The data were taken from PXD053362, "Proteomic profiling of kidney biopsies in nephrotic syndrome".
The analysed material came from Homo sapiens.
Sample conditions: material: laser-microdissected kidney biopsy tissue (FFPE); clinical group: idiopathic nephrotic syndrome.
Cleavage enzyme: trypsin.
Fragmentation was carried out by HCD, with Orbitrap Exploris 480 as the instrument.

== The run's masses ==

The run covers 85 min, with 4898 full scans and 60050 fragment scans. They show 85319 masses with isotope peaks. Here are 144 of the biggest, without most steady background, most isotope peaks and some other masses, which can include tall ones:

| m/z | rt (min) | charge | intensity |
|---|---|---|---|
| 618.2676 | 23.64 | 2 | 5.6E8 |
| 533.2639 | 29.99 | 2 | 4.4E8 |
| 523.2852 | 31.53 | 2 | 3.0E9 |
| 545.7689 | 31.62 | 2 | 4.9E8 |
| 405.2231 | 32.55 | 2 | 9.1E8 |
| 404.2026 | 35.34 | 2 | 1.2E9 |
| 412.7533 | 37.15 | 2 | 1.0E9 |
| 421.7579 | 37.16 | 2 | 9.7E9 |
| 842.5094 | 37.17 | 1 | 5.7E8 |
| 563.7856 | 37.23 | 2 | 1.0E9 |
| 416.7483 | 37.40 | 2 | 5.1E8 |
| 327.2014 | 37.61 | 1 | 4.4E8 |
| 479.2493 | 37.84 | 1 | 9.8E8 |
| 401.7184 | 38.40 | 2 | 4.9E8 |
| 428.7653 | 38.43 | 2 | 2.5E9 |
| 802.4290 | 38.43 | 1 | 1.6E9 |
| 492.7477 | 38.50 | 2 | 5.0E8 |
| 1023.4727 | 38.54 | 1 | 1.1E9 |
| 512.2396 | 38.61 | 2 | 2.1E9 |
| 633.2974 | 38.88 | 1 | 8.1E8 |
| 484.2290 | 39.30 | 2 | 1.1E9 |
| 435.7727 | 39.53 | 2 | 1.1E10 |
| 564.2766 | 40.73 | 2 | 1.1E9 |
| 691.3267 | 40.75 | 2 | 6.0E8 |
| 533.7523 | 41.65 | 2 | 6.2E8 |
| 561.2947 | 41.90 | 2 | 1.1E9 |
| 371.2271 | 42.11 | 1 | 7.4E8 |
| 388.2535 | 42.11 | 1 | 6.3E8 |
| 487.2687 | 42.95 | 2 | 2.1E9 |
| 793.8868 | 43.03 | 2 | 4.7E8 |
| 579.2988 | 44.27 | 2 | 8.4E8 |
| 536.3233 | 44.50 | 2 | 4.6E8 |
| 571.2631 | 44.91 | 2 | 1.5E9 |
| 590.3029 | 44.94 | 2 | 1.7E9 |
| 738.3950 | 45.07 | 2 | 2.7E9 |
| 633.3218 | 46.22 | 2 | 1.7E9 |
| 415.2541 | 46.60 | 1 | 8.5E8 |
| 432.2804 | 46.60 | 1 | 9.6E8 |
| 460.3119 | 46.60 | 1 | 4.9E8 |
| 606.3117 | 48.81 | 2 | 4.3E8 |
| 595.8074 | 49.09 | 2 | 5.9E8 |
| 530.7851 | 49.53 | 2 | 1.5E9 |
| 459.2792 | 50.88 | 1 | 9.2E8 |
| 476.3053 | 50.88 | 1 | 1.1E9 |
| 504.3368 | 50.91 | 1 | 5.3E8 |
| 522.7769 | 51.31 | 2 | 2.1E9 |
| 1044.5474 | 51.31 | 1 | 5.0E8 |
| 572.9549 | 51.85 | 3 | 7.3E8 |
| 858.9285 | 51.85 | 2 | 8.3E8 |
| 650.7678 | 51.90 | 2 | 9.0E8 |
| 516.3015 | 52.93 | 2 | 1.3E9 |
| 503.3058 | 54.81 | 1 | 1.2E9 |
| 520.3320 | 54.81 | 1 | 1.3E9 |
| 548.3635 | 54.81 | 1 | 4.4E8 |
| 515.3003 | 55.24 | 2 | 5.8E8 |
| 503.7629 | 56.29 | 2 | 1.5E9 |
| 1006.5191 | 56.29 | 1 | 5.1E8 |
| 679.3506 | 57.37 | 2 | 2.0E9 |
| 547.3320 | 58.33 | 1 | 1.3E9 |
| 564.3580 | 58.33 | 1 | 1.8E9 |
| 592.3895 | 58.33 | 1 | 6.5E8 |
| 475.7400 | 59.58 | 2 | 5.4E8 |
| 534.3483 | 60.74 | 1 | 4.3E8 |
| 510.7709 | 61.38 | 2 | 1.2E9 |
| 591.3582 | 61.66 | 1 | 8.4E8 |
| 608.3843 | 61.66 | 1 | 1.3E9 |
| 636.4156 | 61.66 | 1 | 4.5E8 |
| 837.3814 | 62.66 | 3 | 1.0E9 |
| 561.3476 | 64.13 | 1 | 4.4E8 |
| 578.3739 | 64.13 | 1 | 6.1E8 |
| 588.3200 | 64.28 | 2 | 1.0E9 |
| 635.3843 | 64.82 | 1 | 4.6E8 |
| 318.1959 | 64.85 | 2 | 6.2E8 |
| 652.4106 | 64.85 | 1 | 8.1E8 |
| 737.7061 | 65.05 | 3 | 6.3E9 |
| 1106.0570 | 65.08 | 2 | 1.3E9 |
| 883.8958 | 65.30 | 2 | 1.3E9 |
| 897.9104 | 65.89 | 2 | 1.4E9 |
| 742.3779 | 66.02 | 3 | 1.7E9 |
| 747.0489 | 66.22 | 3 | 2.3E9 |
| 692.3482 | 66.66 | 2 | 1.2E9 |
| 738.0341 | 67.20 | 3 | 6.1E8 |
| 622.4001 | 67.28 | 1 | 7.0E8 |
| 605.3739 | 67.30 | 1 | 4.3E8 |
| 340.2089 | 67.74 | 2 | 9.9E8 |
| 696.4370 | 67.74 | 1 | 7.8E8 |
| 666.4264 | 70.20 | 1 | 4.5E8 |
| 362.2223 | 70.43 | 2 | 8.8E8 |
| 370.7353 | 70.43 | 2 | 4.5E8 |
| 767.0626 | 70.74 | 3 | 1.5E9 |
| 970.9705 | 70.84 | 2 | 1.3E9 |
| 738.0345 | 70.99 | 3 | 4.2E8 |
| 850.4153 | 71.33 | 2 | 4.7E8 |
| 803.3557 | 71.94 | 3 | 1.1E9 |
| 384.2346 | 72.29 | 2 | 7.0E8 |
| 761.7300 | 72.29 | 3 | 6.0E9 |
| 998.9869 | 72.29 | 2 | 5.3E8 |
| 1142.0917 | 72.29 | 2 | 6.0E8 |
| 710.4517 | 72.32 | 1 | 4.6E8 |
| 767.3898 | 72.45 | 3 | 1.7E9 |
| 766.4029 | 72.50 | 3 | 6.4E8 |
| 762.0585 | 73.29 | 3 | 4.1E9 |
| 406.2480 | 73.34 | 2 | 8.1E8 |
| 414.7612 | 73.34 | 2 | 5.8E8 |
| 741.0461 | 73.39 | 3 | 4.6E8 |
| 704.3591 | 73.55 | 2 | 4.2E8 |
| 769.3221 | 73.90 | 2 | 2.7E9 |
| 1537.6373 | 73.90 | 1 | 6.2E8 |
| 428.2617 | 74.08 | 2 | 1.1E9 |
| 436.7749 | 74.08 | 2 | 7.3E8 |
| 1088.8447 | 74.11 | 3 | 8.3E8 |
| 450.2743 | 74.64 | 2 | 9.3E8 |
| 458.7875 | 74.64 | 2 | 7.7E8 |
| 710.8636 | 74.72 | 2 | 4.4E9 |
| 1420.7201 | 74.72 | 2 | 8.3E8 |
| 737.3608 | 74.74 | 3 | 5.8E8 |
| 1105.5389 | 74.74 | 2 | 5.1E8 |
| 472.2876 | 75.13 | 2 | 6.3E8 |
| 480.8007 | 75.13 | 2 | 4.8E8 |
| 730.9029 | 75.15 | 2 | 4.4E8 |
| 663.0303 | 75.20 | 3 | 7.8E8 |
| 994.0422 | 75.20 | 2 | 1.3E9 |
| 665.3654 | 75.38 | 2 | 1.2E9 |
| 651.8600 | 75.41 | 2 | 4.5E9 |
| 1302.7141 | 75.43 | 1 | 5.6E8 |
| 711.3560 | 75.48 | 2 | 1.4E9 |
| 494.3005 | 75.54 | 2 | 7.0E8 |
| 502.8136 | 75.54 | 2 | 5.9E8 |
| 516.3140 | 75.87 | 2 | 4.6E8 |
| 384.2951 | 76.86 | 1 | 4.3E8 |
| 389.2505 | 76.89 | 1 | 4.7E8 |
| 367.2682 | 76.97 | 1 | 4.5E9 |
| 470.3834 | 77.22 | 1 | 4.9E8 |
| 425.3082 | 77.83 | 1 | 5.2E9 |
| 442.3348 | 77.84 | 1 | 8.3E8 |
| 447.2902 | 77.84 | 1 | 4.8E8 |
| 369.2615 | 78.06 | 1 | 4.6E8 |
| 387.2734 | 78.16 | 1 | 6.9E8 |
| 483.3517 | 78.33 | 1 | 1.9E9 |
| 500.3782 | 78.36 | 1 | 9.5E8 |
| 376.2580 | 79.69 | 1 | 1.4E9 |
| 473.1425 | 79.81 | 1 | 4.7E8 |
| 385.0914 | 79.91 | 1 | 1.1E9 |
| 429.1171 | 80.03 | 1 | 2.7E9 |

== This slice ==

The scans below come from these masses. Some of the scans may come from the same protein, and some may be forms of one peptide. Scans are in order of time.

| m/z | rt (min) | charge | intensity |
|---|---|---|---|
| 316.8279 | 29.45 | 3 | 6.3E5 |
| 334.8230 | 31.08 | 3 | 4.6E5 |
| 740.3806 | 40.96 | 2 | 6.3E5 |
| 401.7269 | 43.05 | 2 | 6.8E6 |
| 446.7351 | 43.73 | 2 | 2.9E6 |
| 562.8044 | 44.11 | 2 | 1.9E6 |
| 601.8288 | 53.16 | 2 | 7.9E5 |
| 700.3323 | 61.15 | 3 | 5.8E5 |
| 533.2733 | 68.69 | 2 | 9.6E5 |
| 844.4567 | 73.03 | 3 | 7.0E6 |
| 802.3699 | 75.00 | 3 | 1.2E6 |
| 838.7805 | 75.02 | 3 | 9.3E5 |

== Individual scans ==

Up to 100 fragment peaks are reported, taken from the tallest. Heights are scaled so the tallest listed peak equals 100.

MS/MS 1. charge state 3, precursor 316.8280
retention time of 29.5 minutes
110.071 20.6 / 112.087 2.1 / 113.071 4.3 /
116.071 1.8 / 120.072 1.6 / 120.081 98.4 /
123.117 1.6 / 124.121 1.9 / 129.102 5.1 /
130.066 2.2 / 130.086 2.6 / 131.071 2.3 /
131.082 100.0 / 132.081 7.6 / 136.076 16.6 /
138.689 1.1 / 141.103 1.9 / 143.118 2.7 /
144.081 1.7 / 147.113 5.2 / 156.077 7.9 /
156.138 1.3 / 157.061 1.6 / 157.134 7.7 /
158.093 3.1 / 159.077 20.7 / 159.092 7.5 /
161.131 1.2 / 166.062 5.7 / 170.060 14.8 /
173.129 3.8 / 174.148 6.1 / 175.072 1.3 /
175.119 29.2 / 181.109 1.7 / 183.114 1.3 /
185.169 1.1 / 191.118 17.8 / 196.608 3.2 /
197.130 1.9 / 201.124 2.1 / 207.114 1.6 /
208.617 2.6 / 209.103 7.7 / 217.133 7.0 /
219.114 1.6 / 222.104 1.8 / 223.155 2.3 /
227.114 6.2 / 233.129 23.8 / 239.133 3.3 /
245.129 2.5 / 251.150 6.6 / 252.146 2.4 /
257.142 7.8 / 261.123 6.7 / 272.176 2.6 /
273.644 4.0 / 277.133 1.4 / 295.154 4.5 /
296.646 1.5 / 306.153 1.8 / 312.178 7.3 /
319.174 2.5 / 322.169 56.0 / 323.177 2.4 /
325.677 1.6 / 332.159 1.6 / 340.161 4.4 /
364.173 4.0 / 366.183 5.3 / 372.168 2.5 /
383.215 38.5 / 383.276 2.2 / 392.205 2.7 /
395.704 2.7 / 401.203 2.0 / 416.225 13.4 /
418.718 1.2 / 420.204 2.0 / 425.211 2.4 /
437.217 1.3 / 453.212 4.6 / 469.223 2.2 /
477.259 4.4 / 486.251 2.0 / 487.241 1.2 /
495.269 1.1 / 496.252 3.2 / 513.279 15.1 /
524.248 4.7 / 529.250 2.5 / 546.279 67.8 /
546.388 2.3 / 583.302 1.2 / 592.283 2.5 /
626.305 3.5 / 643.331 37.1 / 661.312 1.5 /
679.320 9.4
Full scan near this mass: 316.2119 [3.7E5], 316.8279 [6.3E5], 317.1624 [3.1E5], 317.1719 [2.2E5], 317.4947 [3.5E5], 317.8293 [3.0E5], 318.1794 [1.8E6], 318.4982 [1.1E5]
Best hit: SAFPYAHR (confidence 99%)
Explained peaks:
175.119,y1
312.178,y2
383.215,y3
546.279,y4
273.644,y4(2+)
643.331,y5
322.169,y5(2+)
395.704,y6(2+)
159.077,b2
158.093,y1-NH3
295.154,y2-NH3
529.250,y4-NH3
626.305,y5-NH3
131.082,a2
181.109,internal AH-CO
191.118,internal AF-CO
209.103,internal AH
217.133,internal FP-CO
219.114,internal AF
233.129,internal PY-CO
245.129,internal FP
261.123,internal PY
332.159,internal PYA
372.168,internal YAH
469.223,internal PYAH
110.071,immonium H
112.087,immonium R-NH3
120.081,immonium F
136.076,immonium Y

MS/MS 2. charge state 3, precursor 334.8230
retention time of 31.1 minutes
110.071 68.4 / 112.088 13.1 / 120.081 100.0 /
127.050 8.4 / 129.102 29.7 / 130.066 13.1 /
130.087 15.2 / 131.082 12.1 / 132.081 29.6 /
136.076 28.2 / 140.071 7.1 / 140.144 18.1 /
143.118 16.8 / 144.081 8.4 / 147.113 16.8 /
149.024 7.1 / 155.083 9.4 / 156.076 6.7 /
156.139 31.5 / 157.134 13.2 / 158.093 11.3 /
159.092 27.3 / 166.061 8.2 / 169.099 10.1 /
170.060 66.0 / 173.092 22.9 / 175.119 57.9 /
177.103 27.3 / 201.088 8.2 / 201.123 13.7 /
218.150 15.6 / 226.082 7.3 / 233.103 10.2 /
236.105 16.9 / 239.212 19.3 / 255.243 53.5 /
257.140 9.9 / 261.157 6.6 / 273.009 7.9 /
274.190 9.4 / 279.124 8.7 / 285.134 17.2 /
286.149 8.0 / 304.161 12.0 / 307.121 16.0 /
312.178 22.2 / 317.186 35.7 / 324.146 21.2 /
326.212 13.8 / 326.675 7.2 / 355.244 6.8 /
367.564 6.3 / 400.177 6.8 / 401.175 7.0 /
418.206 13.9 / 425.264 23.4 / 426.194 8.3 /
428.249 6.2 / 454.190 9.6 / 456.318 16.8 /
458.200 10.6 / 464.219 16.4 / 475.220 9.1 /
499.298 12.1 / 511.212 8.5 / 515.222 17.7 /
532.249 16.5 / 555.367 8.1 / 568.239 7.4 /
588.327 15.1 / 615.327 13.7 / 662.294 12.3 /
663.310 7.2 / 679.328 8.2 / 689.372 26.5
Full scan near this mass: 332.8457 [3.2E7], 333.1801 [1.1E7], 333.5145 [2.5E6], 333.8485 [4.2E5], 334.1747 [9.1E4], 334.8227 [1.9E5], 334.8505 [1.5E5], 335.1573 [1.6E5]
Best hit: WHFGGNER (confidence 99%)
Explained peaks:
175.119,y1
304.161,y2
418.206,y3
475.220,y4
532.249,y5
679.328,y6
324.146,b2
158.093,y1-NH3
286.149,y2-H2O
401.175,y3-NH3
458.200,y4-NH3
515.222,y5-NH3
662.294,y6-NH3
400.177,y7-NH3(2+)
110.071,immonium H
112.088,immonium R-NH3
120.081,immonium F
159.092,immonium W

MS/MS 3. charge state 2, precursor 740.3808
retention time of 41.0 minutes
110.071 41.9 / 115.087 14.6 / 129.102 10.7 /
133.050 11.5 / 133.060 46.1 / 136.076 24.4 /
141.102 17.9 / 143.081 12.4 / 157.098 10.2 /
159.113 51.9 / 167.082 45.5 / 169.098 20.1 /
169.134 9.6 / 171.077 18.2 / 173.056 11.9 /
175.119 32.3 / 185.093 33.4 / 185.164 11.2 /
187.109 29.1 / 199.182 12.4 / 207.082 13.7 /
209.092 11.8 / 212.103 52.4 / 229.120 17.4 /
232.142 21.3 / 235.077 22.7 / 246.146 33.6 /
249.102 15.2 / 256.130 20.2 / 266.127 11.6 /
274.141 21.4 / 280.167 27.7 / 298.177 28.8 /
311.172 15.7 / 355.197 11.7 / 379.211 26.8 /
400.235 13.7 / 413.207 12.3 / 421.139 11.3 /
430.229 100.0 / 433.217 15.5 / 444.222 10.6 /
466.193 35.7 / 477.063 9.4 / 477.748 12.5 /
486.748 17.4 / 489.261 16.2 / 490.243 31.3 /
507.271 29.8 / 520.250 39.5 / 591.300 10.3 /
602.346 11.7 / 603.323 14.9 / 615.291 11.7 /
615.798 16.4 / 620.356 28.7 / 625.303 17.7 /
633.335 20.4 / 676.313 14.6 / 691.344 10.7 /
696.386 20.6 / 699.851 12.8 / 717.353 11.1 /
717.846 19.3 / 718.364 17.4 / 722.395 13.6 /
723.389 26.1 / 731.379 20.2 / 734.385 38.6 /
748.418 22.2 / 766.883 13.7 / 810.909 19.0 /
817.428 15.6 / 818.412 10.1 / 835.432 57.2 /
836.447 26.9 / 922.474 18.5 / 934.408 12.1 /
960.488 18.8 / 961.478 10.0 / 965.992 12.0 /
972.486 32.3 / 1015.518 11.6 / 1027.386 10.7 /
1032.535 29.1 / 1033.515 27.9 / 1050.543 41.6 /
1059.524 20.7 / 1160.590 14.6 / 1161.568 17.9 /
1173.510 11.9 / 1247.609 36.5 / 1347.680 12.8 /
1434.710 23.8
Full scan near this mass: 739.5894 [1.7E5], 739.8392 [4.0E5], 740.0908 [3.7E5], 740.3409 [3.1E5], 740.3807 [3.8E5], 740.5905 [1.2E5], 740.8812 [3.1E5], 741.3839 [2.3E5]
Best hit: QHLQIQSSQPSLN (confidence 99%)
Explained peaks:
133.060,y1
246.146,y2
430.229,y4
266.127,b2
379.211,b3
507.271,b4
620.356,b5
748.418,b6
835.432,b7
922.474,b8
1050.543,b9
1347.680,b12
229.120,y2-NH3
413.207,y4-NH3
249.102,b2-NH3
489.261,b4-H2O
490.243,b4-NH3
602.346,b5-H2O
603.323,b5-NH3
817.428,b7-H2O
818.412,b7-NH3
1032.535,b9-H2O
1033.515,b9-NH3
731.379,p-H2O(2+)
280.167,internal PSL-H2O
298.177,internal PSL
110.071,immonium H

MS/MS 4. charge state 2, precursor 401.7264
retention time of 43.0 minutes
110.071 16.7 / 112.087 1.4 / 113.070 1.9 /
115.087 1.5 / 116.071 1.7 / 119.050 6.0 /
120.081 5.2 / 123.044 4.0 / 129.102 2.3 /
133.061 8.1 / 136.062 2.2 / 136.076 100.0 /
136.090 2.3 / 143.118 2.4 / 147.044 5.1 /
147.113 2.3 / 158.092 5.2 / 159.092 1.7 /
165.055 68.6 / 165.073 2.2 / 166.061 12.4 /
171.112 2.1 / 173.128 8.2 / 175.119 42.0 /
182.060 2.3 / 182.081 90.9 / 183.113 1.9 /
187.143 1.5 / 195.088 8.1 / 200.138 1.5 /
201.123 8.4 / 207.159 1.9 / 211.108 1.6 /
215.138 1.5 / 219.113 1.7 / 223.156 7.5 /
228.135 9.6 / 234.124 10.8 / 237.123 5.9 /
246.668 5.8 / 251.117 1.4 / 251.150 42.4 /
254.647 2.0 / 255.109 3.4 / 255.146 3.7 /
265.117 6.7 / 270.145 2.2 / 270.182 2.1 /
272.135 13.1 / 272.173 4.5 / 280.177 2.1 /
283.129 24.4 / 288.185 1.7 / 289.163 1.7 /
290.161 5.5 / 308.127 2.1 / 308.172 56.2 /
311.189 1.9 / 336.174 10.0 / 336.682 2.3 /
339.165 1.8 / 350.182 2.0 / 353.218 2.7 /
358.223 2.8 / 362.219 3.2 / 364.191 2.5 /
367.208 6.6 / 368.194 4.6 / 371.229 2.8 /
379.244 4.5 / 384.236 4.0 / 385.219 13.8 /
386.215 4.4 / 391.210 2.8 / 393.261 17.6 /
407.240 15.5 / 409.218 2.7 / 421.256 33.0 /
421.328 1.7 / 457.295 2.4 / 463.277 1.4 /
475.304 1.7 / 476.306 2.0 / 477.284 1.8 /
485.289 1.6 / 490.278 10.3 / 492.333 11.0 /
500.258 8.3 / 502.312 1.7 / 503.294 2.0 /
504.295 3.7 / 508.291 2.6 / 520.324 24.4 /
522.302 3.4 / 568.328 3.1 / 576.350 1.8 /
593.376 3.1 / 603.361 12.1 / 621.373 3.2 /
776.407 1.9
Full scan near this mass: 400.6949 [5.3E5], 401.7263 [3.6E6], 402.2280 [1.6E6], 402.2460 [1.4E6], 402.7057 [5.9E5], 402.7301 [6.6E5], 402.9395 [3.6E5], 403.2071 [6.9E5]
Best hit: LHGLVTY (confidence 90%)
Explained peaks:
182.081,y1
283.129,y2
251.150,b2
308.172,b3
421.256,b4
520.324,b5
621.373,b6
311.189,b6(2+)
265.117,y2-H2O
364.191,y3-H2O
290.161,b3-H2O
502.312,b5-H2O
603.361,b6-H2O
223.156,a2
280.177,a3
393.261,a4
492.333,a5
593.376,a6
143.118,internal GL-CO
171.112,internal GL
173.128,internal VT-CO
183.113,internal VT-H2O
195.088,internal HG
201.123,internal VT
270.182,internal GLV
371.229,internal GLVT
407.240,internal HGLV
110.071,immonium H
136.076,immonium Y

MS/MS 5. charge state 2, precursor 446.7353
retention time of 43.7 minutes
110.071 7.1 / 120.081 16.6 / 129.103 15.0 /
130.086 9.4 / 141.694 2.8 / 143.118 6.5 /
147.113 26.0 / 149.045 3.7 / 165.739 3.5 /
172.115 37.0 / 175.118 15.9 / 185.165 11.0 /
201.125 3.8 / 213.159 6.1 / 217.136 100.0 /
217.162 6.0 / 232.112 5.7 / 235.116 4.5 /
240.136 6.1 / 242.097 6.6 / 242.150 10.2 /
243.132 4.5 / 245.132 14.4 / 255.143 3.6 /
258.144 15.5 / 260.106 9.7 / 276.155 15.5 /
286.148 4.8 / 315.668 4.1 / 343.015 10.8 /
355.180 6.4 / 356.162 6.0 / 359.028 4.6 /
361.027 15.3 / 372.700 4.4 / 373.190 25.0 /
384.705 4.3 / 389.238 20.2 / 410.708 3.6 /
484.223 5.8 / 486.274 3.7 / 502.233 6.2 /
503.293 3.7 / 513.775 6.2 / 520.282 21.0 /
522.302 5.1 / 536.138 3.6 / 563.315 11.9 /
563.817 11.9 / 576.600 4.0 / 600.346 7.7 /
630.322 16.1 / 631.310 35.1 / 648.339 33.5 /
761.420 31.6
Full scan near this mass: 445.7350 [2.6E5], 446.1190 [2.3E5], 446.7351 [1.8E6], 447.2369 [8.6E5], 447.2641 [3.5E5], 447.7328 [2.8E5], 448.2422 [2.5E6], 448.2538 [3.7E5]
Best hit: MLQMLEK (confidence 99%)
Explained peaks:
147.113,y1
276.155,y2
389.238,y3
520.282,y4
648.339,y5
761.420,y6
245.132,b2
373.190,b3
129.103,y1-H2O
130.086,y1-NH3
258.144,y2-H2O
630.322,y5-H2O
631.310,y5-NH3
315.668,y5-H2O(2+)
372.700,y6-NH3(2+)
355.180,b3-H2O
356.162,b3-NH3
217.136,a2
232.112,internal QM-CO
242.150,internal LQ
243.132,internal LE
260.106,internal QM
486.274,internal LQML
502.233,internal QMLE

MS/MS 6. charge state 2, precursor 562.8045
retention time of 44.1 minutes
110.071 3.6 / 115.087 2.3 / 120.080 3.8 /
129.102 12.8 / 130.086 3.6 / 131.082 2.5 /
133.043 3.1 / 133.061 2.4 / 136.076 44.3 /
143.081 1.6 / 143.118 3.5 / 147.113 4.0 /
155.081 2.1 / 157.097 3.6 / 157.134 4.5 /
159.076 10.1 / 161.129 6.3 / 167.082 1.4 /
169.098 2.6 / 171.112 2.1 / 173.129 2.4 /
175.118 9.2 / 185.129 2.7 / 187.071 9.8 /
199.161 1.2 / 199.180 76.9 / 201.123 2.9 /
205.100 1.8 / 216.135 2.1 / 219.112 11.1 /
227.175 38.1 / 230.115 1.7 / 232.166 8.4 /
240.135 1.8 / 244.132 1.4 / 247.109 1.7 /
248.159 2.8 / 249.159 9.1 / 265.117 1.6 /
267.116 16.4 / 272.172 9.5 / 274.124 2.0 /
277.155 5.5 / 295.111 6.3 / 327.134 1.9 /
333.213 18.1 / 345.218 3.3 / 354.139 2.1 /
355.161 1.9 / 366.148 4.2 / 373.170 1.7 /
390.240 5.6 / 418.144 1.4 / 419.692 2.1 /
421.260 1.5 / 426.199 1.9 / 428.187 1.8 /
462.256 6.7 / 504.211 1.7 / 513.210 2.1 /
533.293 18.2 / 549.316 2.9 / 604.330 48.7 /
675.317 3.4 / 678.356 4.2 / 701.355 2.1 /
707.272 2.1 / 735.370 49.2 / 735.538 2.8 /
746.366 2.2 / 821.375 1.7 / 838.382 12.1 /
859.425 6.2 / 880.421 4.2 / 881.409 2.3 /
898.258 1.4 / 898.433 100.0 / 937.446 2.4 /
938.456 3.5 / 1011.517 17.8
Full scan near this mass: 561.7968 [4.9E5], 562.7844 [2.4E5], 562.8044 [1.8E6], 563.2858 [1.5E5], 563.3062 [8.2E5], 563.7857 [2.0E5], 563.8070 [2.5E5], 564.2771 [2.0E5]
Best hit: no peptide assigned

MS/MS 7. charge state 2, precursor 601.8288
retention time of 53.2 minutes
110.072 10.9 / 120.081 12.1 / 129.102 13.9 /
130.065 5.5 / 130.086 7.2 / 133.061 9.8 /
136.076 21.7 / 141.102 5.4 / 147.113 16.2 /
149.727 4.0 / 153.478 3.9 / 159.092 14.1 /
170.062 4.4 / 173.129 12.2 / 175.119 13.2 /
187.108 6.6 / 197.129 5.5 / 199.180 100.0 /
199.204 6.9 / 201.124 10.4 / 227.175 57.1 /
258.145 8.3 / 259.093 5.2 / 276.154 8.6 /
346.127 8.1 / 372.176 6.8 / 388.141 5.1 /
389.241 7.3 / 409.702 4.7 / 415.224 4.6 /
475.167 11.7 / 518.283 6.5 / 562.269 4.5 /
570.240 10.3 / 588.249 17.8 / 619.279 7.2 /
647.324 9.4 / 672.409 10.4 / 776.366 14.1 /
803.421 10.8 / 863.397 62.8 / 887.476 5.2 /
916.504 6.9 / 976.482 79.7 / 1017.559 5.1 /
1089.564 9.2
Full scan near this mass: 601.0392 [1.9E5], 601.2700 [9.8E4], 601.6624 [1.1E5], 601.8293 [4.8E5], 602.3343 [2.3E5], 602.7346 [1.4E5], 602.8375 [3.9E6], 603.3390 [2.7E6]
Best hit: LLLSEEEIEK (confidence 99%)
Explained peaks:
147.113,y1
276.154,y2
389.241,y3
518.283,y4
647.324,y5
776.366,y6
863.397,y7
976.482,y8
1089.564,y9
227.175,b2
129.102,y1-H2O
130.086,y1-NH3
258.145,y2-H2O
199.180,a2
173.129,internal LS-CO
201.124,internal LS
259.093,internal EE
346.127,internal SEE
372.176,internal EEI
475.167,internal SEEE

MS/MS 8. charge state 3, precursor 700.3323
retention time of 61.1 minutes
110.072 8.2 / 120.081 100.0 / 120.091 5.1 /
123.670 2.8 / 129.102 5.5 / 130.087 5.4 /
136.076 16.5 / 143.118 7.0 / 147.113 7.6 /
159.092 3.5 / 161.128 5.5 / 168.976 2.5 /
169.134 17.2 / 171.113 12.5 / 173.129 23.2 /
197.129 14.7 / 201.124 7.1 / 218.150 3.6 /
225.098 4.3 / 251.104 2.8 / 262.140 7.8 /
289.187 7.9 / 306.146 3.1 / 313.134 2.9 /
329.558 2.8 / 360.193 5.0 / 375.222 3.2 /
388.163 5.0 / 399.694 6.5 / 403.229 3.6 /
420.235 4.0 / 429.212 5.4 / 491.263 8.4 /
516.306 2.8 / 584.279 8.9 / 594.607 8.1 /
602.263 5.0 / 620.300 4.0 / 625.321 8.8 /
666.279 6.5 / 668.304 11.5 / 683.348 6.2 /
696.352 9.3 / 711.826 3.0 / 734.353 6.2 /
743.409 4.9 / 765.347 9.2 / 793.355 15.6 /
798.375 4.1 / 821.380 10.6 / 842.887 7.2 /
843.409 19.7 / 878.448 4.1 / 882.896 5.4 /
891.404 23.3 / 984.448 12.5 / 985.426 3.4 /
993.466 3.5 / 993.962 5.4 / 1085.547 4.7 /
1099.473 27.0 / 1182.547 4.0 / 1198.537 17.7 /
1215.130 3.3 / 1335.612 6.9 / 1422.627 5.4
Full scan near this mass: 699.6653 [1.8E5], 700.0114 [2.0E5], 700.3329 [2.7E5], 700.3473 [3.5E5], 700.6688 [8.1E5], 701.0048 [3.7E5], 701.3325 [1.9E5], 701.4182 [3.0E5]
Best hit: not identified

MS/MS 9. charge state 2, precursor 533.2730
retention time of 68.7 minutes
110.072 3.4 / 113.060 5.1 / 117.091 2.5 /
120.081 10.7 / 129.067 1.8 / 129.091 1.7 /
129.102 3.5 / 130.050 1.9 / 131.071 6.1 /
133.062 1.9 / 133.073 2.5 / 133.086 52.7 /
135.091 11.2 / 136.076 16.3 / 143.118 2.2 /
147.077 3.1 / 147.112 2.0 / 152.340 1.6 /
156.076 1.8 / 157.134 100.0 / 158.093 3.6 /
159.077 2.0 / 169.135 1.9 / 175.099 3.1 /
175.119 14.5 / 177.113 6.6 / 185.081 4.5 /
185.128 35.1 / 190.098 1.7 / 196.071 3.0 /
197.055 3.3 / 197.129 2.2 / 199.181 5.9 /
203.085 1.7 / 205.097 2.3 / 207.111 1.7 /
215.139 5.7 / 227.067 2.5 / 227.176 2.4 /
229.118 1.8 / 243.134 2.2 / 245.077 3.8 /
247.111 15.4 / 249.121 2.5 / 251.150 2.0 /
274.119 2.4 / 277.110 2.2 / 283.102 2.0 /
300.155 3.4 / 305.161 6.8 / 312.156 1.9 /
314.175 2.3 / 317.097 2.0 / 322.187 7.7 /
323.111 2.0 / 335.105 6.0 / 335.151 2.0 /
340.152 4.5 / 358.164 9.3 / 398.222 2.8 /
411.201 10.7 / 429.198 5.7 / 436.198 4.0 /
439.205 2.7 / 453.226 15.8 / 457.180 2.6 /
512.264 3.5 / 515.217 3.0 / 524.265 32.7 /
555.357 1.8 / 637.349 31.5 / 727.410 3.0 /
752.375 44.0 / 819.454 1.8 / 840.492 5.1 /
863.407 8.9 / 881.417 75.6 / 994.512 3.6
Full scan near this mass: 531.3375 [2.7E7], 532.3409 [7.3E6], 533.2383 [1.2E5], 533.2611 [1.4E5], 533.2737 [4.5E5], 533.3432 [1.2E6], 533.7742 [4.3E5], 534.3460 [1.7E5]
Best hit: ALEDLAMFR (confidence 95%)
Explained peaks:
175.119,y1
322.187,y2
453.226,y3
524.265,y4
637.349,y5
752.375,y6
881.417,y7
994.512,y8
185.128,b2
314.175,b3
429.198,b4
158.093,y1-NH3
305.161,y2-NH3
436.198,y3-NH3
863.407,y7-H2O
157.134,a2
203.085,internal AM
215.139,internal LE-CO
227.067,internal ED-H2O
229.118,internal DL
243.134,internal LE
245.077,internal ED
300.155,internal DLA
340.152,internal LED-H2O
358.164,internal LED
120.081,immonium F

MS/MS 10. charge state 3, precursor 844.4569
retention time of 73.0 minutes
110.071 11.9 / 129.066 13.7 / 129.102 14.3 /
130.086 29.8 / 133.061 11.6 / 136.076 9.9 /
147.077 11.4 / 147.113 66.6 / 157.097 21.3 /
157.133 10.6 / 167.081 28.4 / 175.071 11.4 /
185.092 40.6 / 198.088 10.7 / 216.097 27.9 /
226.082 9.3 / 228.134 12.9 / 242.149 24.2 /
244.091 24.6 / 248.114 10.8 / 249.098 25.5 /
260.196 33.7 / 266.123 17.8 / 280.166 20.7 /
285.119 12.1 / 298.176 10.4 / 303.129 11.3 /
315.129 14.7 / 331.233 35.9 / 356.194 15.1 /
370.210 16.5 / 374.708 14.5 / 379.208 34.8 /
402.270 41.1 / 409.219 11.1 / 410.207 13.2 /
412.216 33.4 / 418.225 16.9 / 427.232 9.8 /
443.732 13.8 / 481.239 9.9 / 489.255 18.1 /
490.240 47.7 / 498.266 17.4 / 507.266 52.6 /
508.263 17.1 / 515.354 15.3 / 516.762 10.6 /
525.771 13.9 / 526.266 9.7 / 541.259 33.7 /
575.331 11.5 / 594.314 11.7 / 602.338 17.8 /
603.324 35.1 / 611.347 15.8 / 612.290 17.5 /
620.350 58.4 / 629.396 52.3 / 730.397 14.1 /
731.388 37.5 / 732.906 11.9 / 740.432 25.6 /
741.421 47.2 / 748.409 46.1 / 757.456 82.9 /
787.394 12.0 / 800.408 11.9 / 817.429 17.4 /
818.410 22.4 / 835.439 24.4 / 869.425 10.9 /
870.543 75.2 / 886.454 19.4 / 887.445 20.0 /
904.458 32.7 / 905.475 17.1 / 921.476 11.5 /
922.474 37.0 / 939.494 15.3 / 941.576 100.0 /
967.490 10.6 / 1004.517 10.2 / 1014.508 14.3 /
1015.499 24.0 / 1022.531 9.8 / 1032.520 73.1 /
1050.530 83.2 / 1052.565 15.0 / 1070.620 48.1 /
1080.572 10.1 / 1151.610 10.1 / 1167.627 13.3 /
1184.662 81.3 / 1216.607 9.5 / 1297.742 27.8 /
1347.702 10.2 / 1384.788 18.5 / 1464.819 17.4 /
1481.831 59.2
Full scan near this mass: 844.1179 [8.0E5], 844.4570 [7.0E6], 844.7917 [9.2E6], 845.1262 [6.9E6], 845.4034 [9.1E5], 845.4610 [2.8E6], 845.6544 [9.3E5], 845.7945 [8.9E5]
Relative to scan 3, the neutral mass is about 1051.60 Da heavier. Shared peaks include scan 3's b3, b4, b5, b6, b7, b8, b9 and b12. Moved by the same mass: scan 3's y1 to 1184.662 (y11 here), y2 to 1297.742 (y12 here), y4 to 1481.831 (y14 here).
Best hit: QHLQIQSSQPSLNEAIQNLAAIK (confidence 99%)
Explained peaks:
147.113,y1
260.196,y2
331.233,y3
402.270,y4
515.354,y5
629.396,y6
757.456,y7
870.543,y8
941.576,y9
1070.620,y10
1184.662,y11
1297.742,y12
1384.788,y13
1481.831,y14
741.421,y14(2+)
266.123,b2
379.208,b3
507.266,b4
620.350,b5
748.409,b6
374.708,b6(2+)
835.439,b7
418.225,b7(2+)
922.474,b8
1050.530,b9
525.771,b9(2+)
1347.702,b12
129.102,y1-H2O
130.086,y1-NH3
740.432,y7-NH3
1167.627,y11-NH3
732.906,y14-NH3(2+)
248.114,b2-H2O
249.098,b2-NH3
489.255,b4-H2O
490.240,b4-NH3
602.338,b5-H2O
603.324,b5-NH3
730.397,b6-H2O
817.429,b7-H2O
818.410,b7-NH3
409.219,b7-H2O(2+)
904.458,b8-H2O
1032.520,b9-H2O
516.762,b9-H2O(2+)
1216.607,b11-H2O
1022.531,a9
147.077,internal SS-CO
157.097,internal PS-CO
167.081,internal PS-H2O
175.071,internal SS
185.092,internal PS
198.088,internal QS-H2O
216.097,internal QS
226.082,internal NE-H2O
228.134,internal LN
242.149,internal LQ
244.091,internal NE
280.166,internal PSL-H2O
285.119,internal QSS-H2O
298.176,internal PSL
303.129,internal QSS
315.129,internal NEA
356.194,internal IQN
370.210,internal QIQ
412.216,internal PSLN
427.232,internal AIQN
541.259,internal PSLNE
110.071,immonium H

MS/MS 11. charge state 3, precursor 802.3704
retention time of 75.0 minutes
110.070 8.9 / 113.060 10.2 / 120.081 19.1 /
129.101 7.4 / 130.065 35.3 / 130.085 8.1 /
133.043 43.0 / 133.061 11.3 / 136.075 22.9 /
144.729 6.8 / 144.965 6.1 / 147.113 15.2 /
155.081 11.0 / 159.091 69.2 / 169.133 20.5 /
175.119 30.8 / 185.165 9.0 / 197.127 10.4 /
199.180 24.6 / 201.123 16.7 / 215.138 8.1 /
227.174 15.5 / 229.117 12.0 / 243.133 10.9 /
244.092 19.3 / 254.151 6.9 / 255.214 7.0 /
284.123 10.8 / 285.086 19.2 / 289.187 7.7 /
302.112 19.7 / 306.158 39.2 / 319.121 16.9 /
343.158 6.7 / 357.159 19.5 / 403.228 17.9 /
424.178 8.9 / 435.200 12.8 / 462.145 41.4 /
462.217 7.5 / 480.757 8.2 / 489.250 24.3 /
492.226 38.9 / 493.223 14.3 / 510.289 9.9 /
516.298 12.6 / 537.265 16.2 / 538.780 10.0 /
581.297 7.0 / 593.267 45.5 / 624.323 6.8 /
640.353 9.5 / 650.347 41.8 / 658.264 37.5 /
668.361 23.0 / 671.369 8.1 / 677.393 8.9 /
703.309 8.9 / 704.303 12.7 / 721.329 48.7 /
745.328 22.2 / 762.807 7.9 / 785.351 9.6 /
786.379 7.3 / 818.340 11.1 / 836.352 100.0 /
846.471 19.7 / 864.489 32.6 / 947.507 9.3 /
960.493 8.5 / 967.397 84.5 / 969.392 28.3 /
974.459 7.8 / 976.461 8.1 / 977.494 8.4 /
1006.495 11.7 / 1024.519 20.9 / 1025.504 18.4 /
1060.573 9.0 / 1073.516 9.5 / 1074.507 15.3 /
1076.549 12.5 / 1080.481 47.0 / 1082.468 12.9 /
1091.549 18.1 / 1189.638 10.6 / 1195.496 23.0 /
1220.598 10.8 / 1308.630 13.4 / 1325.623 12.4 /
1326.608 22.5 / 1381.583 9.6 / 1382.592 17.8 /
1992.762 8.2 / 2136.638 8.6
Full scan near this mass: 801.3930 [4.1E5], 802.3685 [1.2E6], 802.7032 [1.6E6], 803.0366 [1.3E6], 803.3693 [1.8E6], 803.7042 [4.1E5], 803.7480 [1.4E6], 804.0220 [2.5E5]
Best hit: LLGPEGTPVC[Carbamidomethyl]WDLMDQTGEMR (confidence 99%)
Explained peaks:
175.119,y1
306.158,y2
435.200,y3
492.226,y4
593.267,y5
721.329,y6
836.352,y7
967.397,y8
1080.481,y9
1195.496,y10
1381.583,y11
227.174,b2
510.289,b5
668.361,b7
864.489,b9
1024.519,b10
1325.623,b12
703.309,y6-H2O
704.303,y6-NH3
818.340,y7-H2O
762.807,y12-NH3(2+)
650.347,b7-H2O
846.471,b9-H2O
1006.495,b10-H2O
199.180,a2
155.081,internal GP
169.133,internal PV-CO
197.127,internal PV
201.123,internal DL-CO
229.117,internal DL
244.092,internal DQ
284.123,internal GPE
302.112,internal WD
357.159,internal PVC[Carbamidomethyl]
462.145,internal C[Carbamidomethyl]WD
581.297,internal PEGTPV
658.264,internal PVC[Carbamidomethyl]WD
133.043,immonium C(cam)
159.091,immonium W

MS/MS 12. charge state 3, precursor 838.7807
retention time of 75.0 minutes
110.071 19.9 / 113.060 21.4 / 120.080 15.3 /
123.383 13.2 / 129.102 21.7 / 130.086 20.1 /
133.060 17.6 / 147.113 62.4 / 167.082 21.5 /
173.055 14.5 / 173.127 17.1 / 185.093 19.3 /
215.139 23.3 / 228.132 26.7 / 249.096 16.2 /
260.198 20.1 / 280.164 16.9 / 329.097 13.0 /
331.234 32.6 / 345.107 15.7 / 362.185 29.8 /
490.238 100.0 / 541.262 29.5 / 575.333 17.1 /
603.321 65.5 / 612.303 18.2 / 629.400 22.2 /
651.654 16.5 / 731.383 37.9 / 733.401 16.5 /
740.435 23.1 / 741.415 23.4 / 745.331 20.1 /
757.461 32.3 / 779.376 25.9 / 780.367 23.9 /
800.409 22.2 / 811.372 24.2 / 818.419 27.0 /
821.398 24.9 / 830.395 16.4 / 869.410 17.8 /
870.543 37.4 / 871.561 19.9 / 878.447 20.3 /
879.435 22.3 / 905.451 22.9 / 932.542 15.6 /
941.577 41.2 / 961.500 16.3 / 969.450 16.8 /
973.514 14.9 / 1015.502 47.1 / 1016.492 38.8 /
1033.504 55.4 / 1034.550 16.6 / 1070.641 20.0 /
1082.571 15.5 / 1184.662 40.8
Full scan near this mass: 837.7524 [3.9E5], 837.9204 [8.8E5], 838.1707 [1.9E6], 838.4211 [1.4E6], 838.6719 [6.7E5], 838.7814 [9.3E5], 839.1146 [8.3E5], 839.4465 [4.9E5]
Against scan 10, the neutral mass is about 17.03 Da lighter. The peaks in common include that scan's y3, y6, y7, y8, y9, y10, y11 and y14(2+). Shifted by that mass: scan 10's b2 to 249.096, b3 to 362.185, b4 to 490.238, b5 to 603.321, b6 to 731.383.
Best hit: [Gln->pyro-Glu]-QHLQIQSSQPSLNEAIQNLAAIK (confidence 99%)
Explained peaks:
147.113,y1
260.198,y2
331.234,y3
629.400,y6
757.461,y7
870.543,y8
941.577,y9
1070.641,y10
1184.662,y11
741.415,y14(2+)
249.096,b2
362.185,b3
490.238,b4
603.321,b5
731.383,b6
818.419,b7
905.451,b8
1033.504,b9
879.435,b16(2+)
129.102,y1-H2O
130.086,y1-NH3
740.435,y7-NH3
800.409,b7-H2O
1015.502,b9-H2O
1016.492,b9-NH3
575.333,a5
167.082,internal PS-H2O
185.093,internal PS
228.132,internal LN
541.262,internal PSLNE
612.303,internal PSLNEA
110.071,immonium H

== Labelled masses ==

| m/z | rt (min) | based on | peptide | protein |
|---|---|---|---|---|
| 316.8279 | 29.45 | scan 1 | SAFPYAHR | PPCS |
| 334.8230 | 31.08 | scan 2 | WHFGGNER | GLYAT |
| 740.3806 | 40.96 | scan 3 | QHLQIQSSQPSLN | GLYAT |
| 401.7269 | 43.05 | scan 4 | LHGLVTY | GLYAT |
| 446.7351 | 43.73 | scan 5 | MLQMLEK | GLYAT |
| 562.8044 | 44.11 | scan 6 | not assigned | - |
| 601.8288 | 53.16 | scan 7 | LLLSEEEIEK | PPCS |
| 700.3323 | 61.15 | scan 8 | not assigned | - |
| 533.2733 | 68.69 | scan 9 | ALEDLAMFR | TKT (or a close relative) |
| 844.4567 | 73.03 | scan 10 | QHLQIQSSQPSLNEAIQNLAAIK | GLYAT |
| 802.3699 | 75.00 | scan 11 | LLGPEGTPVC[Carbamidomethyl]WDLMDQTGEMR | GLYAT |
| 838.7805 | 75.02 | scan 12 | [Gln->pyro-Glu]-QHLQIQSSQPSLNEAIQNLAAIK | GLYAT |

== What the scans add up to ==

- Scans 1 and 7: 2 peptides of Phosphopantothenate--cysteine ligase (PPCS, Q9HAB8). These scans cover residues 88-95 and 278-287 of its 311 residues.
- Scans 2, 3, 4, 5, 10, 11 and 12: 6 peptides of Glycine N-acyltransferase (GLYAT, Q6IB77). These scans cover residues 10-16, 100-122, 185-192, 209-229 and 239-245 of its 296 residues.